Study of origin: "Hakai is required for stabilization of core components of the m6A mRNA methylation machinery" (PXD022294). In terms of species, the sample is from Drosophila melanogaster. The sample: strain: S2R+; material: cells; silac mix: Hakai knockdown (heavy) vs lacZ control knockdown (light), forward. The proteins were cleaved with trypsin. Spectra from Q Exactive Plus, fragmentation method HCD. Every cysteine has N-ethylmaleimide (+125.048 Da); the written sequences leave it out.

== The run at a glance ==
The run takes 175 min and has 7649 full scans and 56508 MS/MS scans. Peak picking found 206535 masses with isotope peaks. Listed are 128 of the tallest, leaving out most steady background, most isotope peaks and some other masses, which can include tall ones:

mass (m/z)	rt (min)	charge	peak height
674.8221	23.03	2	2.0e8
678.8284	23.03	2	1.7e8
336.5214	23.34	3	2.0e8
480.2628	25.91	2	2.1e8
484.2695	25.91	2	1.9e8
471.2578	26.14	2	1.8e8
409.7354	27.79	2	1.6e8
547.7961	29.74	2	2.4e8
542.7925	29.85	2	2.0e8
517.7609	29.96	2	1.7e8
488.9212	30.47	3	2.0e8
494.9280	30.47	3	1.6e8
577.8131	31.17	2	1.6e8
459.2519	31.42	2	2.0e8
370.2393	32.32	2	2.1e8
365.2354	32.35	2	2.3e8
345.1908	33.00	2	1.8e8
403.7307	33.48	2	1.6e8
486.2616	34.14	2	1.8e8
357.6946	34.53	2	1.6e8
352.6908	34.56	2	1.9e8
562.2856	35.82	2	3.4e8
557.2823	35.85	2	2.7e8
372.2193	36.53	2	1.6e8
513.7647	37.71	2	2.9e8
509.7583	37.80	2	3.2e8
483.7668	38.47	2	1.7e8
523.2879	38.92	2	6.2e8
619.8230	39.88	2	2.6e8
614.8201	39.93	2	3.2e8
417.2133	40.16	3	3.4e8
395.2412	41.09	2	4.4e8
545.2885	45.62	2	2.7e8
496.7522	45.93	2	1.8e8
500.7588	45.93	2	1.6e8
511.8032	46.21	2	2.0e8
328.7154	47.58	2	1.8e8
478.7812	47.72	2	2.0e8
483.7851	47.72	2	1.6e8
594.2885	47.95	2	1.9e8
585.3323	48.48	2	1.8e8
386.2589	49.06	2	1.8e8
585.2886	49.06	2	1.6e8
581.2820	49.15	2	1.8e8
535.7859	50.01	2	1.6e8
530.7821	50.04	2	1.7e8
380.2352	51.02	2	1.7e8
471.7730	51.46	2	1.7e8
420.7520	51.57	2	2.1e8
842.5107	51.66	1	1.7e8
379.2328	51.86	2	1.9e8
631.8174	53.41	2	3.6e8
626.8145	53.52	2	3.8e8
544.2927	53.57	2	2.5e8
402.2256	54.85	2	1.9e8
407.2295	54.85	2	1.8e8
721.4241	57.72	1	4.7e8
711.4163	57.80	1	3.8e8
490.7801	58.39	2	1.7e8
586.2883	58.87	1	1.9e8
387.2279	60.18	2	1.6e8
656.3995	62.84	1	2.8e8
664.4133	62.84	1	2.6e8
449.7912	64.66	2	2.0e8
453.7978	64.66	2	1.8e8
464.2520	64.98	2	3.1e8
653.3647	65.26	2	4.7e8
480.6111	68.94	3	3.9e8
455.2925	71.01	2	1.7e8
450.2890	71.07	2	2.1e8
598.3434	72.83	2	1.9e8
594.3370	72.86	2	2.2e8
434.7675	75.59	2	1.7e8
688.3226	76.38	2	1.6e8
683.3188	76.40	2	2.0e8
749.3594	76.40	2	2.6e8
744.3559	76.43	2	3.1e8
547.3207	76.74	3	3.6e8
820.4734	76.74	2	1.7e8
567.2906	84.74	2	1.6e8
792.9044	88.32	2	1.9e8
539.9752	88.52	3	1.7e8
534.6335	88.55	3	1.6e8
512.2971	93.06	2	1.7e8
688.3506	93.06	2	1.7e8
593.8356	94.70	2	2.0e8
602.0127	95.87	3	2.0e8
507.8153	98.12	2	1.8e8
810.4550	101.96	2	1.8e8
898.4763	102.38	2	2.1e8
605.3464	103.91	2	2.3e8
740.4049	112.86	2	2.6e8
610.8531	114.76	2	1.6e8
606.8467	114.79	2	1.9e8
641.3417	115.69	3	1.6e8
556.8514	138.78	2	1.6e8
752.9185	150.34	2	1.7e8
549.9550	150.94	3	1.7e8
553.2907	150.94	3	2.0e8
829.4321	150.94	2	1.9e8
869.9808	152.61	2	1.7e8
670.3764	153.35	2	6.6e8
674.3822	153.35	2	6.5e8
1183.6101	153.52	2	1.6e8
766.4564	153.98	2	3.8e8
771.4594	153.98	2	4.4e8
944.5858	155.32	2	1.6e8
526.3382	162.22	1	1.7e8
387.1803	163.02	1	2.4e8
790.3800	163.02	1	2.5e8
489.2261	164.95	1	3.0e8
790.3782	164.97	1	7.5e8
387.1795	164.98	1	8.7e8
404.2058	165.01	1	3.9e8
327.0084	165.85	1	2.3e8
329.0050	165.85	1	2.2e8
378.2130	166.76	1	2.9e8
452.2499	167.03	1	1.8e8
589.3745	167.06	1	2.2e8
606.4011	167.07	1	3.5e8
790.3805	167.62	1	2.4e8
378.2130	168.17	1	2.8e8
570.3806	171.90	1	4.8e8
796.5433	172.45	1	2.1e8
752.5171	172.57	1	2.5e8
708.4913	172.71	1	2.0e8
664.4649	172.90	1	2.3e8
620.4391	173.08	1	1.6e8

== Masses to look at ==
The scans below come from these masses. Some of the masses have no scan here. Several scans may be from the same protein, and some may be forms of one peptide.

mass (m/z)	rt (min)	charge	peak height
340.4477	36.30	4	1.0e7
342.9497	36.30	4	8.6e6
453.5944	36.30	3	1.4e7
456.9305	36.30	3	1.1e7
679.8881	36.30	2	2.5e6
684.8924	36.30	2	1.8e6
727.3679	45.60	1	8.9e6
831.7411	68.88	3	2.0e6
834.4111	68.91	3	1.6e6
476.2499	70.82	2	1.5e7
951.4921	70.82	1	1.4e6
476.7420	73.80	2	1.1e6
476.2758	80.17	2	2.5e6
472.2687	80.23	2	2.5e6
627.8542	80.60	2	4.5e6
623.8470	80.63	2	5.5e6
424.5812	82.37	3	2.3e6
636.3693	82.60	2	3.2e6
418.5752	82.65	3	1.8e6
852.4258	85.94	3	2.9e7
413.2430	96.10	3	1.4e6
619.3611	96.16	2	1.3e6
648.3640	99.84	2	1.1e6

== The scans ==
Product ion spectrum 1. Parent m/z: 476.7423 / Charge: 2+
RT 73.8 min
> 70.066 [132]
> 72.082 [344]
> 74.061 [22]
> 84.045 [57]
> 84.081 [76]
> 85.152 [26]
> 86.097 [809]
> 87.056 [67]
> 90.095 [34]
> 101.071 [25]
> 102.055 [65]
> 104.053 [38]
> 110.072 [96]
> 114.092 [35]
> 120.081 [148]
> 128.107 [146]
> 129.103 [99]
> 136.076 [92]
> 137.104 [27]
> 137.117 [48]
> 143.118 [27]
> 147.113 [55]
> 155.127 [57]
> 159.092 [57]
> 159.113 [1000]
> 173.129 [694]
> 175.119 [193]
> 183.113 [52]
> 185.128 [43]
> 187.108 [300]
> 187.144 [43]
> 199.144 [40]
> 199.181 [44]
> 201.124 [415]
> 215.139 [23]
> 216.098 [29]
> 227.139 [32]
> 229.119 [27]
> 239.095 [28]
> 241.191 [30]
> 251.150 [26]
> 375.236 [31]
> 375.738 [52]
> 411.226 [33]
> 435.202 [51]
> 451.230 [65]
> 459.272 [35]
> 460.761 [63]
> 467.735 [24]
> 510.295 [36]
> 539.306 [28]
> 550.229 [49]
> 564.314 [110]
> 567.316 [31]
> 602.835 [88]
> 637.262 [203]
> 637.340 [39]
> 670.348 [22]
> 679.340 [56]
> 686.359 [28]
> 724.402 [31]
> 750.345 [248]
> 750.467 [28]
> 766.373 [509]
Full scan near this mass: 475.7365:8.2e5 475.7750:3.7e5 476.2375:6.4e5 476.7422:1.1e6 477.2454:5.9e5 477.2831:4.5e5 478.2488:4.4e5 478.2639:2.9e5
Shortlist:
1. SVSDLFQ(deam)R (confidence 0.98)
From: Protein-lysine N-methyltransferase SMYD4 (Smyd4-4, Q7KMH5)
Annotated peaks:
| m/z | ion |
|---|---|
| 72.082 | immonium V |
| 86.097 | immonium L/I |
| 120.081 | immonium F |
| 159.113 | a2 |
| 175.119 | y1 |
| 187.108 | b2 |
| 201.124 | int DL-28 |
| 229.119 | int DL |
| 451.230 | y3 |
| 467.735 | precursor-18(2+) |
| 564.314 | y4 |
| 679.340 | y5 |
| 766.373 | y6 |

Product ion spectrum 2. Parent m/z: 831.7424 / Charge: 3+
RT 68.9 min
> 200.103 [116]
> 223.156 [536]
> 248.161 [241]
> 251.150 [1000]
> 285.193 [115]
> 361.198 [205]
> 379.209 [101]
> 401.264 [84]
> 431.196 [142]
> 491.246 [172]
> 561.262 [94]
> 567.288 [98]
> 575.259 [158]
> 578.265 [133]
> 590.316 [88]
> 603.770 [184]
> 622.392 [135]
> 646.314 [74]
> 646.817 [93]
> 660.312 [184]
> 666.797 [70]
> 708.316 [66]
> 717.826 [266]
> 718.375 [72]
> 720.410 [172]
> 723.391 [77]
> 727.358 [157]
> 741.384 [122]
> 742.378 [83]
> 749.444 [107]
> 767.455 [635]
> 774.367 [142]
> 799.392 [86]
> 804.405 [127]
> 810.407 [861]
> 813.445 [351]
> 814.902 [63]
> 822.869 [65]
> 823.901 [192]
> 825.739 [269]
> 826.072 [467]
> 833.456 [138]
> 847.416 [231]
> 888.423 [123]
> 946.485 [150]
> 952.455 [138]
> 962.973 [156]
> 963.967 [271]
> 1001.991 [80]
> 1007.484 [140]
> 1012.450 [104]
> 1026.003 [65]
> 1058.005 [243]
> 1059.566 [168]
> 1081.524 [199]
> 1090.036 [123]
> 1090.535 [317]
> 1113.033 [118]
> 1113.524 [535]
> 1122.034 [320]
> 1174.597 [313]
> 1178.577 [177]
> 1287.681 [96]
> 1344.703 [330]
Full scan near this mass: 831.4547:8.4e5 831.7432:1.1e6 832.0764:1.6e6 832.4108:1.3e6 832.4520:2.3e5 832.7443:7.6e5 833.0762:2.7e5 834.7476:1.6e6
Shortlist:
1. HLQTSPSNM(ox)HGIDLVEQVNETK (confidence 0.99)
From: Protein-lysine N-methyltransferase SMYD4 (Smyd4-4, Q7KMH5)
Annotated peaks:
| m/z | ion |
|---|---|
| 223.156 | a2 |
| 248.161 | y2 |
| 251.150 | b2 |
| 361.198 | b3-18 |
| 379.209 | b3 |
| 491.246 | y4 |
| 567.288 | b5 |
| 575.259 | b10(2+) |
| 590.316 | y5 |
| 603.770 | b11(2+) |
| 660.312 | b12(2+) |
| 717.826 | b13(2+) |
| 718.375 | y6 |
| 741.384 | y13(2+) |
| 774.367 | b14(2+) |
| 810.407 | precursor-64(3+) |
| 814.902 | y14(2+) |
| 823.901 | b15(2+) |
| 825.739 | precursor-18(3+) |
| 826.072 | precursor-17(3+) |
| 847.416 | y7 |
| 888.423 | b16(2+) |
| 946.485 | y8 |
| 952.455 | b17(2+) |
| 963.967 | y17(2+) |
| 1001.991 | b18(2+) |
| 1007.484 | y18(2+) |
| 1012.450 | b9 |
| 1026.003 | y19-64(2+) |
| 1058.005 | y19(2+) |
| 1059.566 | y9 |
| 1090.036 | y20-64(2+) |
| 1113.033 | y20-18(2+) |
| 1113.524 | y20-17(2+) |
| 1122.034 | y20(2+) |
| 1174.597 | y10 |
| 1178.577 | y21(2+) |
| 1287.681 | y11 |
| 1344.703 | y12 |

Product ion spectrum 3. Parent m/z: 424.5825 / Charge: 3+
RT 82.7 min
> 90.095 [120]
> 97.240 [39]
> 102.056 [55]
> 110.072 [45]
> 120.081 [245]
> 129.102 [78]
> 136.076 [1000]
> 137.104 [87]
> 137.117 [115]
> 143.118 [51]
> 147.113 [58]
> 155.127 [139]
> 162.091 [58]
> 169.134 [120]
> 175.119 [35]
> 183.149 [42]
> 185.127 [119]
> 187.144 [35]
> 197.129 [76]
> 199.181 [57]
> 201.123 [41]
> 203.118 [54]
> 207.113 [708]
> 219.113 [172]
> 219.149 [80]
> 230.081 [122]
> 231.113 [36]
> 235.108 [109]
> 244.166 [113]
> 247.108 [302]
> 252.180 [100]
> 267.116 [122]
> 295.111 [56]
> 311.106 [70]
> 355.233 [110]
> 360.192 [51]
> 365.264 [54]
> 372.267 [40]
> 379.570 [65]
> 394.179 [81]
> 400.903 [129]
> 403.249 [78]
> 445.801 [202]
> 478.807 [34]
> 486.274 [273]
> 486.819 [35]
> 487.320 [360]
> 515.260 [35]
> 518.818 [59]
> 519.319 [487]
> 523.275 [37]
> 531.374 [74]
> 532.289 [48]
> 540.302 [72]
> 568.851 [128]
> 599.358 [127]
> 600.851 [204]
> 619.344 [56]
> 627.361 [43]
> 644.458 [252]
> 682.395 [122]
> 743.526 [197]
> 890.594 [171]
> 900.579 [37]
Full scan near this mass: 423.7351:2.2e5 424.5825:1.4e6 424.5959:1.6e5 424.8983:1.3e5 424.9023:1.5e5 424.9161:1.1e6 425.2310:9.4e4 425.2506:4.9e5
Shortlist:
1. AYM(ox)FVLR(+10)PIK(+8) (confidence 0.99)
From: Protein-lysine N-methyltransferase SMYD4 (Smyd4-4, Q7KMH5)
Annotated peaks:
| m/z | ion |
|---|---|
| 120.081 | immonium F |
| 136.076 | immonium Y |
| 137.117 | y1-18 |
| 155.127 | y1 |
| 207.113 | a2 |
| 235.108 | b2 |
| 267.116 | int M(ox)F-28 |
| 295.111 | int M(ox)F |
| 311.106 | int YM(ox) |
| 365.264 | y3 |
| 372.267 | y6(2+) |
| 394.179 | int M(ox)FV |
| 400.903 | y9(3+) |
| 403.249 | precursor-64(3+) |
| 445.801 | y7(2+) |
| 487.320 | y8-64(2+) |
| 519.319 | y8(2+) |
| 531.374 | y4 |
| 568.851 | y9-64(2+) |
| 600.851 | y9(2+) |
| 644.458 | y5 |
| 743.526 | y6 |
| 890.594 | y7 |

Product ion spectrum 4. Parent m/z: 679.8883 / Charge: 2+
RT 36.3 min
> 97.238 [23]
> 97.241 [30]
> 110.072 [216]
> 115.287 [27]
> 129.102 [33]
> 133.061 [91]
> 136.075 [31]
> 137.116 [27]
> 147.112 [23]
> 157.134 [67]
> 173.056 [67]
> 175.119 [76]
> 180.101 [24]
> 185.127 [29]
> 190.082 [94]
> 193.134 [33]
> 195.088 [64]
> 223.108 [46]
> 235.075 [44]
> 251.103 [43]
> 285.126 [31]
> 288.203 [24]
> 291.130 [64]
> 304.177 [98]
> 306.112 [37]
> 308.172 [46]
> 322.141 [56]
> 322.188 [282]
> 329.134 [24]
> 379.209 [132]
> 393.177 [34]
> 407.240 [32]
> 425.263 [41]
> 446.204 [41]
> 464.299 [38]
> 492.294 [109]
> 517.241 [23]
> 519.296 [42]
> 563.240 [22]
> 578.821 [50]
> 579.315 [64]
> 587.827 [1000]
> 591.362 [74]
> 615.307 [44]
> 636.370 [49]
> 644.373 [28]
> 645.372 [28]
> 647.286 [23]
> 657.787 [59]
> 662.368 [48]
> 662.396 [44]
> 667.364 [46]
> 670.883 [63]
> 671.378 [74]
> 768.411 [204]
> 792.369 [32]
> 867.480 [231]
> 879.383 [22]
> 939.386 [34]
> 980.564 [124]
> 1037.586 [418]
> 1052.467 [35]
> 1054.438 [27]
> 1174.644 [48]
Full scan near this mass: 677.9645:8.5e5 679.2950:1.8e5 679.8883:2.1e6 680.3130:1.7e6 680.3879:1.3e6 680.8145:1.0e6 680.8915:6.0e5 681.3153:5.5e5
Shortlist:
1. AIHGLVTNQHLR (confidence 0.99)
From: Protein-lysine N-methyltransferase SMYD4 (Smyd4-4, Q7KMH5)
Annotated peaks:
| m/z | ion |
|---|---|
| 110.072 | immonium H |
| 157.134 | a2 |
| 175.119 | y1 |
| 185.127 | b2 |
| 195.088 | int HG |
| 288.203 | y2 |
| 304.177 | b3-18 |
| 308.172 | int IHG |
| 322.188 | b3 |
| 379.209 | b4 |
| 407.240 | int HGLV |
| 425.263 | y3 |
| 464.299 | a5 |
| 492.294 | b5 |
| 519.296 | y9(2+) |
| 578.821 | y10-18(2+) |
| 579.315 | y10-17(2+) |
| 587.827 | y10(2+) |
| 591.362 | b6 |
| 644.373 | y11(2+) |
| 667.364 | y5 |
| 670.883 | precursor-18(2+) |
| 671.378 | precursor-17(2+) |
| 768.411 | y6 |
| 867.480 | y7 |
| 980.564 | y8 |
| 1037.586 | y9 |
| 1174.644 | y10 |

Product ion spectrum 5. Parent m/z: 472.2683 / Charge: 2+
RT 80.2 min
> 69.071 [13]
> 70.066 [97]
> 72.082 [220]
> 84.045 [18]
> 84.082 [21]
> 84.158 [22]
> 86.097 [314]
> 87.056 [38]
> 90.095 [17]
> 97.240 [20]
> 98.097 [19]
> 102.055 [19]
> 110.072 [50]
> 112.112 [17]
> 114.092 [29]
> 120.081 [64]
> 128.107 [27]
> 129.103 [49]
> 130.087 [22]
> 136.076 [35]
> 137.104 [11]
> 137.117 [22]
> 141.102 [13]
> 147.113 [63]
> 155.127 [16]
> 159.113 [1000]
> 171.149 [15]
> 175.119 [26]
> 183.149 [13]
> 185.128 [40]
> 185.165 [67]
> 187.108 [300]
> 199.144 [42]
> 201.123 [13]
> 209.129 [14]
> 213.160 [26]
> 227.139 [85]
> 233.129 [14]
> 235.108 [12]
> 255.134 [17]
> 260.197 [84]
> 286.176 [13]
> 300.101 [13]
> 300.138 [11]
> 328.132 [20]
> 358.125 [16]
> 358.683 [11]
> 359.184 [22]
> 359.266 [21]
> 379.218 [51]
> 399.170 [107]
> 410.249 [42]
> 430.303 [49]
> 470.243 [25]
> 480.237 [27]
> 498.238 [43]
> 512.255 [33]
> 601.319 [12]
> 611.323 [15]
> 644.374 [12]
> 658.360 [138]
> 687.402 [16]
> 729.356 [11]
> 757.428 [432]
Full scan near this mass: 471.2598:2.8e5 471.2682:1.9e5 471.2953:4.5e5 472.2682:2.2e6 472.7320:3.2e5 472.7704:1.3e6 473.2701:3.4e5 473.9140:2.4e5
Shortlist:
1. SVVCAVLK (confidence 0.99)
From: Protein-lysine N-methyltransferase SMYD4 (Smyd4-4, Q7KMH5)
Annotated peaks:
| m/z | ion |
|---|---|
| 72.082 | immonium V |
| 84.082 | immonium K-17 |
| 86.097 | immonium L/I |
| 129.103 | y1-18 |
| 130.087 | y1-17 |
| 147.113 | y1 |
| 159.113 | a2 |
| 171.149 | int VV-28 |
| 185.165 | int VL-28 |
| 187.108 | b2 |
| 199.144 | int VV |
| 213.160 | int VL |
| 260.197 | y2 |
| 286.176 | b3 |
| 300.101 | int CA |
| 300.138 | int VC-28 |
| 328.132 | int VC |
| 359.266 | y3 |
| 379.218 | y6(2+) |
| 399.170 | int VCA |
| 430.303 | y4 |
| 498.238 | int VVCA |
| 512.255 | int CAVL |
| 658.360 | y5 |
| 757.428 | y6 |

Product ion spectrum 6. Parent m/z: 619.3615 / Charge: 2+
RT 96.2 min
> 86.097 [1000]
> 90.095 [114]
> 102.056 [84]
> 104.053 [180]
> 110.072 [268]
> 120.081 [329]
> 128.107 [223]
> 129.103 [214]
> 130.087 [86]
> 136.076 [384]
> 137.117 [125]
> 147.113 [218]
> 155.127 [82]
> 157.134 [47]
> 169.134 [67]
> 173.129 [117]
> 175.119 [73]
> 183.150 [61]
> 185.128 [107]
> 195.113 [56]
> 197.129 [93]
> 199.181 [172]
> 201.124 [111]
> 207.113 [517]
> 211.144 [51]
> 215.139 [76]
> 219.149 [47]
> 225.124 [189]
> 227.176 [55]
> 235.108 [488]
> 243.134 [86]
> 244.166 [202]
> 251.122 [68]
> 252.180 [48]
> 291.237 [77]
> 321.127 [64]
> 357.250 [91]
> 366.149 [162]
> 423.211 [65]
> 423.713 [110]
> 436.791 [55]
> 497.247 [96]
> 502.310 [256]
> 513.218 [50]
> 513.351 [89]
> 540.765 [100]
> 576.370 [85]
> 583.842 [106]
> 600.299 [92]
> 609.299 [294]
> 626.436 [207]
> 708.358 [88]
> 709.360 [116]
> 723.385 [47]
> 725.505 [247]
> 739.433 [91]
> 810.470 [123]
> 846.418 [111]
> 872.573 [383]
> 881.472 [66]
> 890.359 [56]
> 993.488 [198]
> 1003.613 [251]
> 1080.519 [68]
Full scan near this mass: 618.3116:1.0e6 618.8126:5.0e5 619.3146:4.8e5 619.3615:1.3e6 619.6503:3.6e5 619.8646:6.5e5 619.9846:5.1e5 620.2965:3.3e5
Relative to scan 3, this peptide measures about 34.02 Da lighter. Shared peaks include that scan's b2. Moved by the same mass, divided by the ion's charge: scan 3's y8(2+) to 502.310, y9(2+) to 583.842.
Shortlist:
1. AYMFVLRPIK (confidence 0.99)
From: Protein-lysine N-methyltransferase SMYD4 (Smyd4-4, Q7KMH5)
Annotated peaks:
| m/z | ion |
|---|---|
| 86.097 | immonium L/I |
| 104.053 | immonium M |
| 120.081 | immonium F |
| 129.103 | y1-18 |
| 130.087 | y1-17 |
| 136.076 | immonium Y |
| 147.113 | y1 |
| 183.150 | int PI-28 |
| 207.113 | a2 |
| 211.144 | int PI |
| 235.108 | b2 |
| 357.250 | y3 |
| 366.149 | b3 |
| 436.791 | y7(2+) |
| 502.310 | y8(2+) |
| 513.218 | b4 |
| 513.351 | y4 |
| 583.842 | y9(2+) |
| 626.436 | y5 |
| 725.505 | y6 |
| 872.573 | y7 |
| 881.472 | b7 |
| 1003.613 | y8 |

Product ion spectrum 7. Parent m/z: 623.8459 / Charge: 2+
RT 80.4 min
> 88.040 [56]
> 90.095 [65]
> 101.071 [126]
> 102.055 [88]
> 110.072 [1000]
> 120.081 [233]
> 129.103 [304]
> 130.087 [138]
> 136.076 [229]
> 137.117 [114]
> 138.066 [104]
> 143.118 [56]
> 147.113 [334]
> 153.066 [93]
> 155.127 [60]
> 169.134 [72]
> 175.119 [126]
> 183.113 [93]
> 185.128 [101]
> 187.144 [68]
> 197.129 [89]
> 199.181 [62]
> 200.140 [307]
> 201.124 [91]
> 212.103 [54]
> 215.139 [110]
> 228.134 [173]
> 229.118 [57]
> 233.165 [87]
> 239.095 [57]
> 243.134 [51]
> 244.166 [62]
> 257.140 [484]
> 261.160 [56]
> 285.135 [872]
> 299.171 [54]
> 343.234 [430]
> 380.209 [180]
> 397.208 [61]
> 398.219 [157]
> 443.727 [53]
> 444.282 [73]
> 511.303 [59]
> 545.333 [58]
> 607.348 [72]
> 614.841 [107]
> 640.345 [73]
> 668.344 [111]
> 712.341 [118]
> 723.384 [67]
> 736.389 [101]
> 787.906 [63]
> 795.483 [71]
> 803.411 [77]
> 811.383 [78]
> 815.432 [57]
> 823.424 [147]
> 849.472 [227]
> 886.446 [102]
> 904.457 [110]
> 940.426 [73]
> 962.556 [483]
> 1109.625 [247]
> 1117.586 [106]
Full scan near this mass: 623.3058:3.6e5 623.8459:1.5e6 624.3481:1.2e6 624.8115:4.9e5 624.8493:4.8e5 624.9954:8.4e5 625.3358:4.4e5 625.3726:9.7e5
Shortlist:
1. HFIIEYTPVK (confidence 0.99)
From: Protein-lysine N-methyltransferase SMYD4 (Smyd4-4, Q7KMH5)
Annotated peaks:
| m/z | ion |
|---|---|
| 102.055 | immonium E |
| 110.072 | immonium H |
| 120.081 | immonium F |
| 129.103 | y1-18 |
| 130.087 | y1-17 |
| 136.076 | immonium Y |
| 147.113 | y1 |
| 169.134 | int PV-28 |
| 197.129 | int PV |
| 215.139 | int IE-28 |
| 233.165 | int FI-28 |
| 243.134 | int IE |
| 257.140 | a2 |
| 261.160 | int FI |
| 285.135 | b2 |
| 343.234 | y3 |
| 380.209 | b3-18 |
| 398.219 | b3 |
| 443.727 | b7-18(2+) |
| 444.282 | y4 |
| 511.303 | b4 |
| 607.348 | y5 |
| 614.841 | precursor-18(2+) |
| 640.345 | b5 |
| 736.389 | y6 |
| 803.411 | b6 |
| 849.472 | y7 |
| 886.446 | b7-18 |
| 904.457 | b7 |
| 962.556 | y8 |
| 1109.625 | y9 |

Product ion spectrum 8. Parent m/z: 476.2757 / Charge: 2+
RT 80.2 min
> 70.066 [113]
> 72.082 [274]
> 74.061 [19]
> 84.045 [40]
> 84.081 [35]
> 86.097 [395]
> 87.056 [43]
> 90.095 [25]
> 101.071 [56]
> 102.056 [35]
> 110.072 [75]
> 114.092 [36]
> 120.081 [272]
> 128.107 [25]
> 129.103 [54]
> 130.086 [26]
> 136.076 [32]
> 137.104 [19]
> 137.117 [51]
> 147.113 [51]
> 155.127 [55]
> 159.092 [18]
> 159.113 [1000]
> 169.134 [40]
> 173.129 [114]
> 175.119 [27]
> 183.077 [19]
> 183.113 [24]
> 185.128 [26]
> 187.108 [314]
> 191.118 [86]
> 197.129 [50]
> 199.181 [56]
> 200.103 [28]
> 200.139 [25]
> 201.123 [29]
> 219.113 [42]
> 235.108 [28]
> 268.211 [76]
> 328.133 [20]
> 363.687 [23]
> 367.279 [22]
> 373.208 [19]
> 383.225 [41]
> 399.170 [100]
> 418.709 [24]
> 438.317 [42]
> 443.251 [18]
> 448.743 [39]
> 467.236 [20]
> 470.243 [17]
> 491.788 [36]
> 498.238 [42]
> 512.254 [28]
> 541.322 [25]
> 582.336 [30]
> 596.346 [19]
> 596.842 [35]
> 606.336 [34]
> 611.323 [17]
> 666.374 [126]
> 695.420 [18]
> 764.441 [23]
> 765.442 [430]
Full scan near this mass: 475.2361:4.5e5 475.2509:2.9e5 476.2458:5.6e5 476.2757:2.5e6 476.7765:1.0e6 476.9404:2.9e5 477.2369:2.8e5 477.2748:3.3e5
Against scan 5, this peptide measures about 8.01 Da heavier. Shared peaks include that scan's b2. Moved by the same mass: that scan's y1 to 155.127, y2 to 268.211, y3 to 367.279, y4 to 438.317, y5 to 666.374.
Shortlist:
1. SVVCAVLK(+8) (confidence 0.99)
From: Protein-lysine N-methyltransferase SMYD4 (Smyd4-4, Q7KMH5)
Annotated peaks:
| m/z | ion |
|---|---|
| 72.082 | immonium V |
| 86.097 | immonium L/I |
| 137.117 | y1-18 |
| 155.127 | y1 |
| 159.113 | a2 |
| 187.108 | b2 |
| 268.211 | y2 |
| 328.133 | int VC |
| 367.279 | y3 |
| 383.225 | y6(2+) |
| 399.170 | int VCA |
| 438.317 | y4 |
| 498.238 | int VVCA |
| 512.254 | int CAVL |
| 666.374 | y5 |
| 765.442 | y6 |

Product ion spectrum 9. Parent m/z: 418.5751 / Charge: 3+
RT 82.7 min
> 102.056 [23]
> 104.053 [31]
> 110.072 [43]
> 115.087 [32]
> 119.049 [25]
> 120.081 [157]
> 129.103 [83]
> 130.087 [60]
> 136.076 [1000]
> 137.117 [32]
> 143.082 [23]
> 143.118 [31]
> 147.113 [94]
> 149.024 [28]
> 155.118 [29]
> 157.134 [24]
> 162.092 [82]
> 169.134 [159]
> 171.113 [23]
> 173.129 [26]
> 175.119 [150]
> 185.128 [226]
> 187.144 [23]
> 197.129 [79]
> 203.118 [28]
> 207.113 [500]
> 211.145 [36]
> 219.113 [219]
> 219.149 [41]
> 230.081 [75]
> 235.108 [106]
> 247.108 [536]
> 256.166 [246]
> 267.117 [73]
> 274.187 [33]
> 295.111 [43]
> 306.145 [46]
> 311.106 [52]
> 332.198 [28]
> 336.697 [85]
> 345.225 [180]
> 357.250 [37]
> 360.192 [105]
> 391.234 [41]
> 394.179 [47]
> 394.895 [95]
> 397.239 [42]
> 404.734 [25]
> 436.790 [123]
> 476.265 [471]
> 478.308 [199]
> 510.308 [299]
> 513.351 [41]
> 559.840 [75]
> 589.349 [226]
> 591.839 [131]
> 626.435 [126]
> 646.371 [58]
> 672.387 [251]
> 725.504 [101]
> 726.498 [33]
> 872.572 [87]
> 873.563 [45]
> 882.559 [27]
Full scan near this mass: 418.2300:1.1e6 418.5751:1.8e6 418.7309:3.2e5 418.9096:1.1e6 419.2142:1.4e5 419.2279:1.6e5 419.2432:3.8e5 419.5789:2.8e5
Relative to scan 6, the neutral mass is about 16.00 Da heavier. Shared peaks include scan 6's b2, y1, y3, y4, y5, y6, y7 and y7(2+). Moved by the same mass, divided by the ion's charge: that scan's y8(2+) to 510.308, y9(2+) to 591.839.
Shortlist:
1. AYM(ox)FVLRPIK (confidence 0.99)
From: Protein-lysine N-methyltransferase SMYD4 (Smyd4-4, Q7KMH5)
Annotated peaks:
| m/z | ion |
|---|---|
| 104.053 | immonium M |
| 120.081 | immonium F |
| 129.103 | y1-18 |
| 130.087 | y1-17 |
| 136.076 | immonium Y |
| 147.113 | y1 |
| 207.113 | a2 |
| 235.108 | b2 |
| 357.250 | y3 |
| 394.179 | int M(ox)FV |
| 394.895 | y9(3+) |
| 397.239 | precursor-64(3+) |
| 436.790 | y7(2+) |
| 478.308 | y8-64(2+) |
| 510.308 | y8(2+) |
| 513.351 | y4 |
| 559.840 | y9-64(2+) |
| 591.839 | y9(2+) |
| 626.435 | y5 |
| 725.504 | y6 |
| 872.572 | y7 |

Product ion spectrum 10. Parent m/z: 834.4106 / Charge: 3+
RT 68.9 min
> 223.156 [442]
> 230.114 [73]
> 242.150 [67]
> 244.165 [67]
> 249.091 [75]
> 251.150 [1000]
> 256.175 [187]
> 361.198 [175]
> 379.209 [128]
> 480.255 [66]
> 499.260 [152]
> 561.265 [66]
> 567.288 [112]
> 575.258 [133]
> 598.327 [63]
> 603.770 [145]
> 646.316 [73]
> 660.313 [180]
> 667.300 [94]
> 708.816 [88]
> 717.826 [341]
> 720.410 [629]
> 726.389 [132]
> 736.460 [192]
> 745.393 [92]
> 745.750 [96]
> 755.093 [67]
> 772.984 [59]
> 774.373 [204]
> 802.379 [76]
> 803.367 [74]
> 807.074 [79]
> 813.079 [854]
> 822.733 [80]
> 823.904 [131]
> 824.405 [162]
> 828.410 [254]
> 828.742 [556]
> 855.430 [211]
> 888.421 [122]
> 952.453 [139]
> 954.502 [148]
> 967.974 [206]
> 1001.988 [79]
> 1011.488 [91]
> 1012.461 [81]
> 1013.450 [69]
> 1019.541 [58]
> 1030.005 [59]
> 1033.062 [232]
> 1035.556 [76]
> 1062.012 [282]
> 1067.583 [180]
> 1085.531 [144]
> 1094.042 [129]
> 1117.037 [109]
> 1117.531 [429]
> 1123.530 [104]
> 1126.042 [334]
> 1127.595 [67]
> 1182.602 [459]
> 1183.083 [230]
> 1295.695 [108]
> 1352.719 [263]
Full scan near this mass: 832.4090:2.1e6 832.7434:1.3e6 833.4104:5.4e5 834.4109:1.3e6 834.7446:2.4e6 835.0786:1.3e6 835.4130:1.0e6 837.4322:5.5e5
Compared with scan 2, this peptide measures about 8.00 Da heavier. The peaks in common include that scan's b11(2+), b12(2+), b13(2+), b14(2+), b15(2+), b16(2+), b17(2+) and b18(2+). Moved by the same mass: scan 2's y4 to 499.260, y5 to 598.327, y6 to 726.389, y7 to 855.430, y8 to 954.502.
Shortlist:
1. HLQTSPSNM(ox)HGIDLVEQVNETK(+8) (confidence 0.99)
From: Protein-lysine N-methyltransferase SMYD4 (Smyd4-4, Q7KMH5)
Annotated peaks:
| m/z | ion |
|---|---|
| 223.156 | a2 |
| 230.114 | int QT |
| 242.150 | int LQ |
| 251.150 | b2 |
| 256.175 | y2 |
| 361.198 | b3-18 |
| 379.209 | b3 |
| 480.255 | b4 |
| 499.260 | y4 |
| 567.288 | b5 |
| 575.258 | b10(2+) |
| 598.327 | y5 |
| 603.770 | b11(2+) |
| 660.313 | b12(2+) |
| 708.816 | b13-18(2+) |
| 717.826 | b13(2+) |
| 726.389 | y6 |
| 745.393 | y13(2+) |
| 774.373 | b14(2+) |
| 813.079 | precursor-64(3+) |
| 823.904 | b15(2+) |
| 824.405 | b15(2+) M+1 |
| 828.410 | precursor-18(3+) |
| 828.742 | precursor-17(3+) |
| 855.430 | y7 |
| 888.421 | b16(2+) |
| 952.453 | b17(2+) |
| 954.502 | y8 |
| 967.974 | y17(2+) |
| 1001.988 | b18(2+) |
| 1011.488 | y18(2+) |
| 1012.461 | b9 |
| 1062.012 | y19(2+) |
| 1067.583 | y9 |
| 1094.042 | y20-64(2+) |
| 1117.037 | y20-18(2+) |
| 1117.531 | y20-17(2+) |
| 1123.530 | b20(2+) |
| 1126.042 | y20(2+) |
| 1182.602 | y10 |
| 1295.695 | y11 |
| 1352.719 | y12 |

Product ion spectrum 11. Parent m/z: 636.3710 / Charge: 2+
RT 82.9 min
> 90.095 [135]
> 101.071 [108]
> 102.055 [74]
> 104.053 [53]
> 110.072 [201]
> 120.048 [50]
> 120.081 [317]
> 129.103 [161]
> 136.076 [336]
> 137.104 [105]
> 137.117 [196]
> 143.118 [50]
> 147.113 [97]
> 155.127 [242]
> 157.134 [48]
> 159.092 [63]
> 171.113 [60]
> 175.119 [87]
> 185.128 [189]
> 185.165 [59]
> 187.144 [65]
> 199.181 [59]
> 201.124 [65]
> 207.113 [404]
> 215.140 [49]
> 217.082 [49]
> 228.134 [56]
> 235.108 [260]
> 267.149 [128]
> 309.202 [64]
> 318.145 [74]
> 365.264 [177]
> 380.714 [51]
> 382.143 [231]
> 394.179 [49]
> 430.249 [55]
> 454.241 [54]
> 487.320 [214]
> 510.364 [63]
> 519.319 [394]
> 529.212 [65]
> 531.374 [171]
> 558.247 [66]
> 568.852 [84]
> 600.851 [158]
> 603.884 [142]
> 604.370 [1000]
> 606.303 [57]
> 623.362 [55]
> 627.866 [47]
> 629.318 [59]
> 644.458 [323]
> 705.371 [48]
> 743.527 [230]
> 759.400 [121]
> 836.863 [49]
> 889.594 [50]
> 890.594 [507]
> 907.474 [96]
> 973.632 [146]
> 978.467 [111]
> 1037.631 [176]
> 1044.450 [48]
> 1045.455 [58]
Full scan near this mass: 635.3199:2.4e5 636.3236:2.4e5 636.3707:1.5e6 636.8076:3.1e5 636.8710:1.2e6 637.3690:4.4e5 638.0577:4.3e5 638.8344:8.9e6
The same neutral mass as scan 3, in a different charge state and at about the same time. The peaks in common include scan 3's y1, y3, y4, y5, y6, y7, y8(2+) and y9(2+).
Shortlist:
1. AYM(ox)FVLR(+10)PIK(+8) (confidence 0.99)
From: Protein-lysine N-methyltransferase SMYD4 (Smyd4-4, Q7KMH5)
Annotated peaks:
| m/z | ion |
|---|---|
| 104.053 | immonium M |
| 120.081 | immonium F |
| 136.076 | immonium Y |
| 137.117 | y1-18 |
| 155.127 | y1 |
| 207.113 | a2 |
| 235.108 | b2 |
| 318.145 | b3-64 |
| 365.264 | y3 |
| 382.143 | b3 |
| 394.179 | int M(ox)FV |
| 454.241 | b7(2+) |
| 487.320 | y8-64(2+) |
| 519.319 | y8(2+) |
| 529.212 | b4 |
| 531.374 | y4 |
| 568.852 | y9-64(2+) |
| 600.851 | y9(2+) |
| 604.370 | precursor-64(2+) |
| 644.458 | y5 |
| 743.527 | y6 |
| 890.594 | y7 |
| 907.474 | b7 |
| 973.632 | y8-64 |
| 1037.631 | y8 |

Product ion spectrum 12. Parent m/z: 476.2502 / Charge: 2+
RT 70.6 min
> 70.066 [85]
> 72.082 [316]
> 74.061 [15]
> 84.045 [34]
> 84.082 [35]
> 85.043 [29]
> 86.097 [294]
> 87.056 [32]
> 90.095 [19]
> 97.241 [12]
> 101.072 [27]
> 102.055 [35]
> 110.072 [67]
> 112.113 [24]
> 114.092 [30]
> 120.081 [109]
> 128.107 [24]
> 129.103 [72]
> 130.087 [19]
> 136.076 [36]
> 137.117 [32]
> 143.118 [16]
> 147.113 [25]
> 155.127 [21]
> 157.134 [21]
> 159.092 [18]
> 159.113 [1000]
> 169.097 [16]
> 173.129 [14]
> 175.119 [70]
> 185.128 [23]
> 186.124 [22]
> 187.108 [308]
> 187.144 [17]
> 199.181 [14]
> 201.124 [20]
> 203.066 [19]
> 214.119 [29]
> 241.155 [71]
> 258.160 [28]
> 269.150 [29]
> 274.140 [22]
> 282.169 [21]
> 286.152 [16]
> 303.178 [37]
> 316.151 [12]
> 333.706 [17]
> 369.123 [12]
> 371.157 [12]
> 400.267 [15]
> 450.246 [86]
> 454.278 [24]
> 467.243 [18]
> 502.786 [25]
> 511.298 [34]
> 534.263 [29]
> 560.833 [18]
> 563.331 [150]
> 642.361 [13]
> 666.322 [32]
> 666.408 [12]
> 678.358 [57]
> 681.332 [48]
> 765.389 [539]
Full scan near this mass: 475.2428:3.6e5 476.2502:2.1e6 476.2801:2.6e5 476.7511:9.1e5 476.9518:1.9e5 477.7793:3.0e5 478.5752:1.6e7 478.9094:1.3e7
Compared with scan 1, the neutral mass is about 0.98 Da lighter. Shared peaks include that scan's b2 and y1. Moved by the same mass: that scan's y3 to 450.246, y4 to 563.331, y5 to 678.358, y6 to 765.389.
Shortlist:
1. SVSDLFQR (confidence 0.99)
From: Protein-lysine N-methyltransferase SMYD4 (Smyd4-4, Q7KMH5)
Annotated peaks:
| m/z | ion |
|---|---|
| 72.082 | immonium V |
| 84.045 | immonium Q-17 |
| 86.097 | immonium L/I |
| 101.072 | immonium Q |
| 120.081 | immonium F |
| 159.113 | a2 |
| 169.097 | b2-18 |
| 175.119 | y1 |
| 187.108 | b2 |
| 203.066 | int SD |
| 274.140 | b3 |
| 282.169 | y4(2+) |
| 286.152 | y2-17 |
| 303.178 | y2 |
| 316.151 | int SDL |
| 371.157 | b4-18 |
| 450.246 | y3 |
| 467.243 | precursor-18(2+) |
| 563.331 | y4 |
| 678.358 | y5 |
| 765.389 | y6 |

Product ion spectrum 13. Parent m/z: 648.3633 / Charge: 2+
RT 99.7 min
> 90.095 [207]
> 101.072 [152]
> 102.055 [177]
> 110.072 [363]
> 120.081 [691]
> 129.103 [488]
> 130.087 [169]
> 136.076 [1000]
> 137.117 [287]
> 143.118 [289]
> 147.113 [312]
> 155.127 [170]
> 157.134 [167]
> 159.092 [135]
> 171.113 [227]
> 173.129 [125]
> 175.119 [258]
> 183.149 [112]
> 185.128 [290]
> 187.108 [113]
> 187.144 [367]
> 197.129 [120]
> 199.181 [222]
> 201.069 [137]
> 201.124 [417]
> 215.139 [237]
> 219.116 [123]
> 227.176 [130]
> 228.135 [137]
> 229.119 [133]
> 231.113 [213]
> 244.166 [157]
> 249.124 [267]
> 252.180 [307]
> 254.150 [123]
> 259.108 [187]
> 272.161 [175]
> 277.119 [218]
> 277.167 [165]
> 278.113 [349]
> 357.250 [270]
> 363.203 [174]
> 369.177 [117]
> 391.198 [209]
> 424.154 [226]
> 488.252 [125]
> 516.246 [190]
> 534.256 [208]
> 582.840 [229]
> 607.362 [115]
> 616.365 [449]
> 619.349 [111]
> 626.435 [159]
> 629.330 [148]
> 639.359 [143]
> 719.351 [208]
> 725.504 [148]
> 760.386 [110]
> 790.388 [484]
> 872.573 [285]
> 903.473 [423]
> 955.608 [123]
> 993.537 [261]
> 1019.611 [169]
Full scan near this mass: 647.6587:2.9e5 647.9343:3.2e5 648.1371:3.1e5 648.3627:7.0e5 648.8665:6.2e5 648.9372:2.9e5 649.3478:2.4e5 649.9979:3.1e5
Relative to scan 9, this peptide measures about 42.01 Da heavier. Shared peaks include scan 9's y1, y3, y5, y6 and y7. Shifted by that mass: that scan's b2 to 277.119.
Shortlist:
1. (ac)-AYM(ox)FVLRPIK (confidence 0.85)
From: Protein-lysine N-methyltransferase SMYD4 (Smyd4-4, Q7KMH5)
Annotated peaks:
| m/z | ion |
|---|---|
| 120.081 | immonium F |
| 129.103 | y1-18 |
| 130.087 | y1-17 |
| 136.076 | immonium Y |
| 147.113 | y1 |
| 249.124 | a2 |
| 259.108 | b2-18 |
| 277.119 | b2 |
| 357.250 | y3 |
| 424.154 | b3 |
| 616.365 | precursor-64(2+) |
| 626.435 | y5 |
| 639.359 | precursor-18(2+) |
| 725.504 | y6 |
| 872.573 | y7 |
| 955.608 | y8-64 |
| 1019.611 | y8 |

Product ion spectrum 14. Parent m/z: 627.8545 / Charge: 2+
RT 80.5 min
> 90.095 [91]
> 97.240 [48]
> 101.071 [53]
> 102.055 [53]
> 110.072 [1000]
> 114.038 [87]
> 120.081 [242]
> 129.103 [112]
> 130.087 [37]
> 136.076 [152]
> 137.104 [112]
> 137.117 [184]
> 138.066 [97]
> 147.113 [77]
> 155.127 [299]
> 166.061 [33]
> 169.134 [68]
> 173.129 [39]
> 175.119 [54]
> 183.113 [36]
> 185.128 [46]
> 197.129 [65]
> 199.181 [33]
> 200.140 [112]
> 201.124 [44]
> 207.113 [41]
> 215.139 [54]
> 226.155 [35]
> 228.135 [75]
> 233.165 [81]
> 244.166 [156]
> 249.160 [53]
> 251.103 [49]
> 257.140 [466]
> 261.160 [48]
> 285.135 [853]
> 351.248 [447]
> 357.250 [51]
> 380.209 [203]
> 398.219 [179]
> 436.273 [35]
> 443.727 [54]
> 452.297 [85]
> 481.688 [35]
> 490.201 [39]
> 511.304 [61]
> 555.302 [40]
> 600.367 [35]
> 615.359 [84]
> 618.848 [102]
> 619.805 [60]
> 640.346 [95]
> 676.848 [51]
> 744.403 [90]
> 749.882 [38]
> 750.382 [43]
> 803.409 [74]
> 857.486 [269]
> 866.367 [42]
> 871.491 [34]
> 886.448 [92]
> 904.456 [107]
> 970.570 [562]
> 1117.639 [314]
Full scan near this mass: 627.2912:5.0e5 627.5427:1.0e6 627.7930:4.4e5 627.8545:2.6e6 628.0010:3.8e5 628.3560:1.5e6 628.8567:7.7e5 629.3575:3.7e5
Relative to scan 7, this peptide measures about 8.02 Da heavier. The peaks in common include that scan's b2, b3, b4, b5, b6 and b7. Moved by the same mass: that scan's y1 to 155.127, y3 to 351.248, y4 to 452.297, y5 to 615.359, y6 to 744.403.
Shortlist:
1. HFIIEYTPVK(+8) (confidence 0.99)
From: Protein-lysine N-methyltransferase SMYD4 (Smyd4-4, Q7KMH5)
Annotated peaks:
| m/z | ion |
|---|---|
| 102.055 | immonium E |
| 110.072 | immonium H |
| 120.081 | immonium F |
| 136.076 | immonium Y |
| 137.117 | y1-18 |
| 155.127 | y1 |
| 169.134 | int PV-28 |
| 197.129 | int PV |
| 233.165 | int FI-28 |
| 257.140 | a2 |
| 261.160 | int FI |
| 285.135 | b2 |
| 351.248 | y3 |
| 380.209 | b3-18 |
| 398.219 | b3 |
| 443.727 | b7-18(2+) |
| 452.297 | y4 |
| 511.304 | b4 |
| 615.359 | y5 |
| 618.848 | precursor-18(2+) |
| 640.346 | b5 |
| 744.403 | y6 |
| 803.409 | b6 |
| 857.486 | y7 |
| 886.448 | b7-18 |
| 904.456 | b7 |
| 970.570 | y8 |
| 1117.639 | y9 |

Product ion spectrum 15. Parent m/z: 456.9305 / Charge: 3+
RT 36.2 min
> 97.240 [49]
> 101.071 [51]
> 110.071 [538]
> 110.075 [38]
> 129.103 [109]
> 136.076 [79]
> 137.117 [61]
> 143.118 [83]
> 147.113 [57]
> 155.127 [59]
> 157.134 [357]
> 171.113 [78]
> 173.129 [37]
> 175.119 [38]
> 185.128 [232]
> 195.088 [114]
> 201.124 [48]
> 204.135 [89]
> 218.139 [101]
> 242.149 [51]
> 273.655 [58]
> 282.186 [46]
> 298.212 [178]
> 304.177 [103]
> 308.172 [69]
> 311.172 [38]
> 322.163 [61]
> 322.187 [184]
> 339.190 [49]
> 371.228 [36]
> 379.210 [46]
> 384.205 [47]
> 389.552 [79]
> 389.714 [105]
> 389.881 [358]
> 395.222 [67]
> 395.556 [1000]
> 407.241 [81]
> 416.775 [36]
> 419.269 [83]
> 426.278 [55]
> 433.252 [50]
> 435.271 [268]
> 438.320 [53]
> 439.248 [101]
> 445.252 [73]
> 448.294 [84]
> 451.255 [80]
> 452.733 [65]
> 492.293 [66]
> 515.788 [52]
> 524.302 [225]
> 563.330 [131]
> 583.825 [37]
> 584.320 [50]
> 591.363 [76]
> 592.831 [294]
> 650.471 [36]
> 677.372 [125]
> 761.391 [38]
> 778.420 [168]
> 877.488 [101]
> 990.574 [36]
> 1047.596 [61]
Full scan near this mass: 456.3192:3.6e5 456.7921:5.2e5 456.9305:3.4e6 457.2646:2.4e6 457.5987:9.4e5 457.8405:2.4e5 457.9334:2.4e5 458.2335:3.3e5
Compared with scan 4, this peptide measures about 10.01 Da heavier. The peaks in common include scan 4's b2, b3, b4, b5 and b6. Shifted by that mass: scan 4's y2 to 298.212, y3 to 435.271, y5 to 677.372, y6 to 778.420, y7 to 877.488.
Shortlist:
1. AIHGLVTNQHLR(+10) (confidence 0.99)
From: Protein-lysine N-methyltransferase SMYD4 (Smyd4-4, Q7KMH5)
Annotated peaks:
| m/z | ion |
|---|---|
| 101.071 | immonium Q |
| 110.071 | immonium H |
| 143.118 | int GL-28 |
| 157.134 | a2 |
| 171.113 | int GL |
| 173.129 | int VT-28 |
| 185.128 | b2 |
| 195.088 | int HG |
| 201.124 | int VT |
| 218.139 | y3(2+) |
| 273.655 | y4-17(2+) |
| 298.212 | y2 |
| 304.177 | b3-18 |
| 308.172 | int IHG |
| 322.187 | b3 |
| 339.190 | y5(2+) |
| 371.228 | int GLVT |
| 379.210 | b4 |
| 389.714 | y6(2+) |
| 395.556 | y10(3+) |
| 407.241 | int HGLV |
| 433.252 | y11(3+) |
| 435.271 | y3 |
| 439.248 | y7(2+) |
| 451.255 | precursor-17(3+) |
| 492.293 | b5 |
| 515.788 | y9-17(2+) |
| 524.302 | y9(2+) |
| 563.330 | y4 |
| 583.825 | b11-18(2+) |
| 584.320 | b11-17(2+) |
| 591.363 | b6 |
| 592.831 | b11(2+) |
| 677.372 | y5 |
| 761.391 | y6-17 |
| 778.420 | y6 |
| 877.488 | y7 |
| 990.574 | y8 |
| 1047.596 | y9 |

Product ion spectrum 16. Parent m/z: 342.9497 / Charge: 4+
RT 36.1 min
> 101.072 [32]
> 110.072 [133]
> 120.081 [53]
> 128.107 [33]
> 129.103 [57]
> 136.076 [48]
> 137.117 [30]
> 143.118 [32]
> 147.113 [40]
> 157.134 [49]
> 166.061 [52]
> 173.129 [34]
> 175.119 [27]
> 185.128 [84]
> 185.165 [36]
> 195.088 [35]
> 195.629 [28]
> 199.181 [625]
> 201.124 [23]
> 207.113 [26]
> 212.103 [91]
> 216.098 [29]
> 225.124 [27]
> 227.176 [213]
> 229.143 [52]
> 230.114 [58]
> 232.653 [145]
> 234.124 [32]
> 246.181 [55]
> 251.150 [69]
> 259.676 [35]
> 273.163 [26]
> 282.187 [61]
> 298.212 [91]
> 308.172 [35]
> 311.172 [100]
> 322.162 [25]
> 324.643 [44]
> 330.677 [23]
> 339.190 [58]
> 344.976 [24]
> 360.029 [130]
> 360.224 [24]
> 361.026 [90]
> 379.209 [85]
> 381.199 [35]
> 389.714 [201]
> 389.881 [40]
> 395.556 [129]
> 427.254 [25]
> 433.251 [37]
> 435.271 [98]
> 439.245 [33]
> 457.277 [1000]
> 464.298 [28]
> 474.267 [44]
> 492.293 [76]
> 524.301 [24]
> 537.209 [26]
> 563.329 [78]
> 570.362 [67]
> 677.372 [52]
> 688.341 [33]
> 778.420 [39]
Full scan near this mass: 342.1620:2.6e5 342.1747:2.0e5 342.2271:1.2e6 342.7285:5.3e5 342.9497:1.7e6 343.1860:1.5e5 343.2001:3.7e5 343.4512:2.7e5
The same neutral mass as scan 15, at another charge and at about the same time. Recurring here: that scan's y4, y5, y5(2+), y6, y6(2+), y7(2+), y9(2+) and y11(3+).
Shortlist:
1. AIHGLVTNQHLR(+10) (confidence 0.99)
From: Protein-lysine N-methyltransferase SMYD4 (Smyd4-4, Q7KMH5)
Annotated peaks:
| m/z | ion |
|---|---|
| 101.072 | immonium Q |
| 110.072 | immonium H |
| 157.134 | a2 |
| 185.128 | b2 |
| 298.212 | y2 |
| 308.172 | int IHG |
| 330.677 | y5-17(2+) |
| 339.190 | y5(2+) |
| 379.209 | b4 |
| 381.199 | y6-17(2+) |
| 389.714 | y6(2+) |
| 395.556 | b11(3+) |
| 433.251 | y11(3+) |
| 435.271 | y3 |
| 439.245 | y7(2+) |
| 464.298 | a5 |
| 492.293 | b5 |
| 524.301 | y9(2+) |
| 563.329 | y4 |
| 677.372 | y5 |
| 778.420 | y6 |

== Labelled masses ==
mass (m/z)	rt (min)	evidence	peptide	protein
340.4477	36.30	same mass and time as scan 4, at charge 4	AIHGLVTNQHLR	Smyd4-4
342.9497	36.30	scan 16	AIHGLVTNQHLR(+10)	Smyd4-4
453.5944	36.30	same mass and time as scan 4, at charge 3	AIHGLVTNQHLR	Smyd4-4
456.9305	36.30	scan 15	AIHGLVTNQHLR(+10)	Smyd4-4
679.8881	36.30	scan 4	AIHGLVTNQHLR	Smyd4-4
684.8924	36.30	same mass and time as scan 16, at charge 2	AIHGLVTNQHLR(+10)	Smyd4-4
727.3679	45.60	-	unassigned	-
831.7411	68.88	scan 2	HLQTSPSNM(ox)HGIDLVEQVNETK	Smyd4-4
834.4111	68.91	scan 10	HLQTSPSNM(ox)HGIDLVEQVNETK(+8)	Smyd4-4
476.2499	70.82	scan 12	SVSDLFQR	Smyd4-4
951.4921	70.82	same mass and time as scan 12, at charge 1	SVSDLFQR	Smyd4-4
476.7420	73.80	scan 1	SVSDLFQ(deam)R	Smyd4-4
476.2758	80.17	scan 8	SVVCAVLK(+8)	Smyd4-4
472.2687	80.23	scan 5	SVVCAVLK	Smyd4-4
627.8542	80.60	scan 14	HFIIEYTPVK(+8)	Smyd4-4
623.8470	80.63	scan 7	HFIIEYTPVK	Smyd4-4
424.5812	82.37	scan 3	AYM(ox)FVLR(+10)PIK(+8)	Smyd4-4
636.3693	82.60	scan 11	AYM(ox)FVLR(+10)PIK(+8)	Smyd4-4
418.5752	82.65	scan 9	AYM(ox)FVLRPIK	Smyd4-4
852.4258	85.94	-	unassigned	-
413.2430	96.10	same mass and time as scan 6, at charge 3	AYMFVLRPIK	Smyd4-4
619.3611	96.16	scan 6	AYMFVLRPIK	Smyd4-4
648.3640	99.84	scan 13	(ac)-AYM(ox)FVLRPIK	Smyd4-4

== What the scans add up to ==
- Scans 1, 2, 3, 4, 5, 6, 7, 8, 9, 10, 11, 12, 13, 14, 15 and 16: 6 peptides of Protein-lysine N-methyltransferase SMYD4 (Smyd4-4, Q7KMH5). These scans cover residues 334-371, 390-411 and 444-453 of its 573 residues.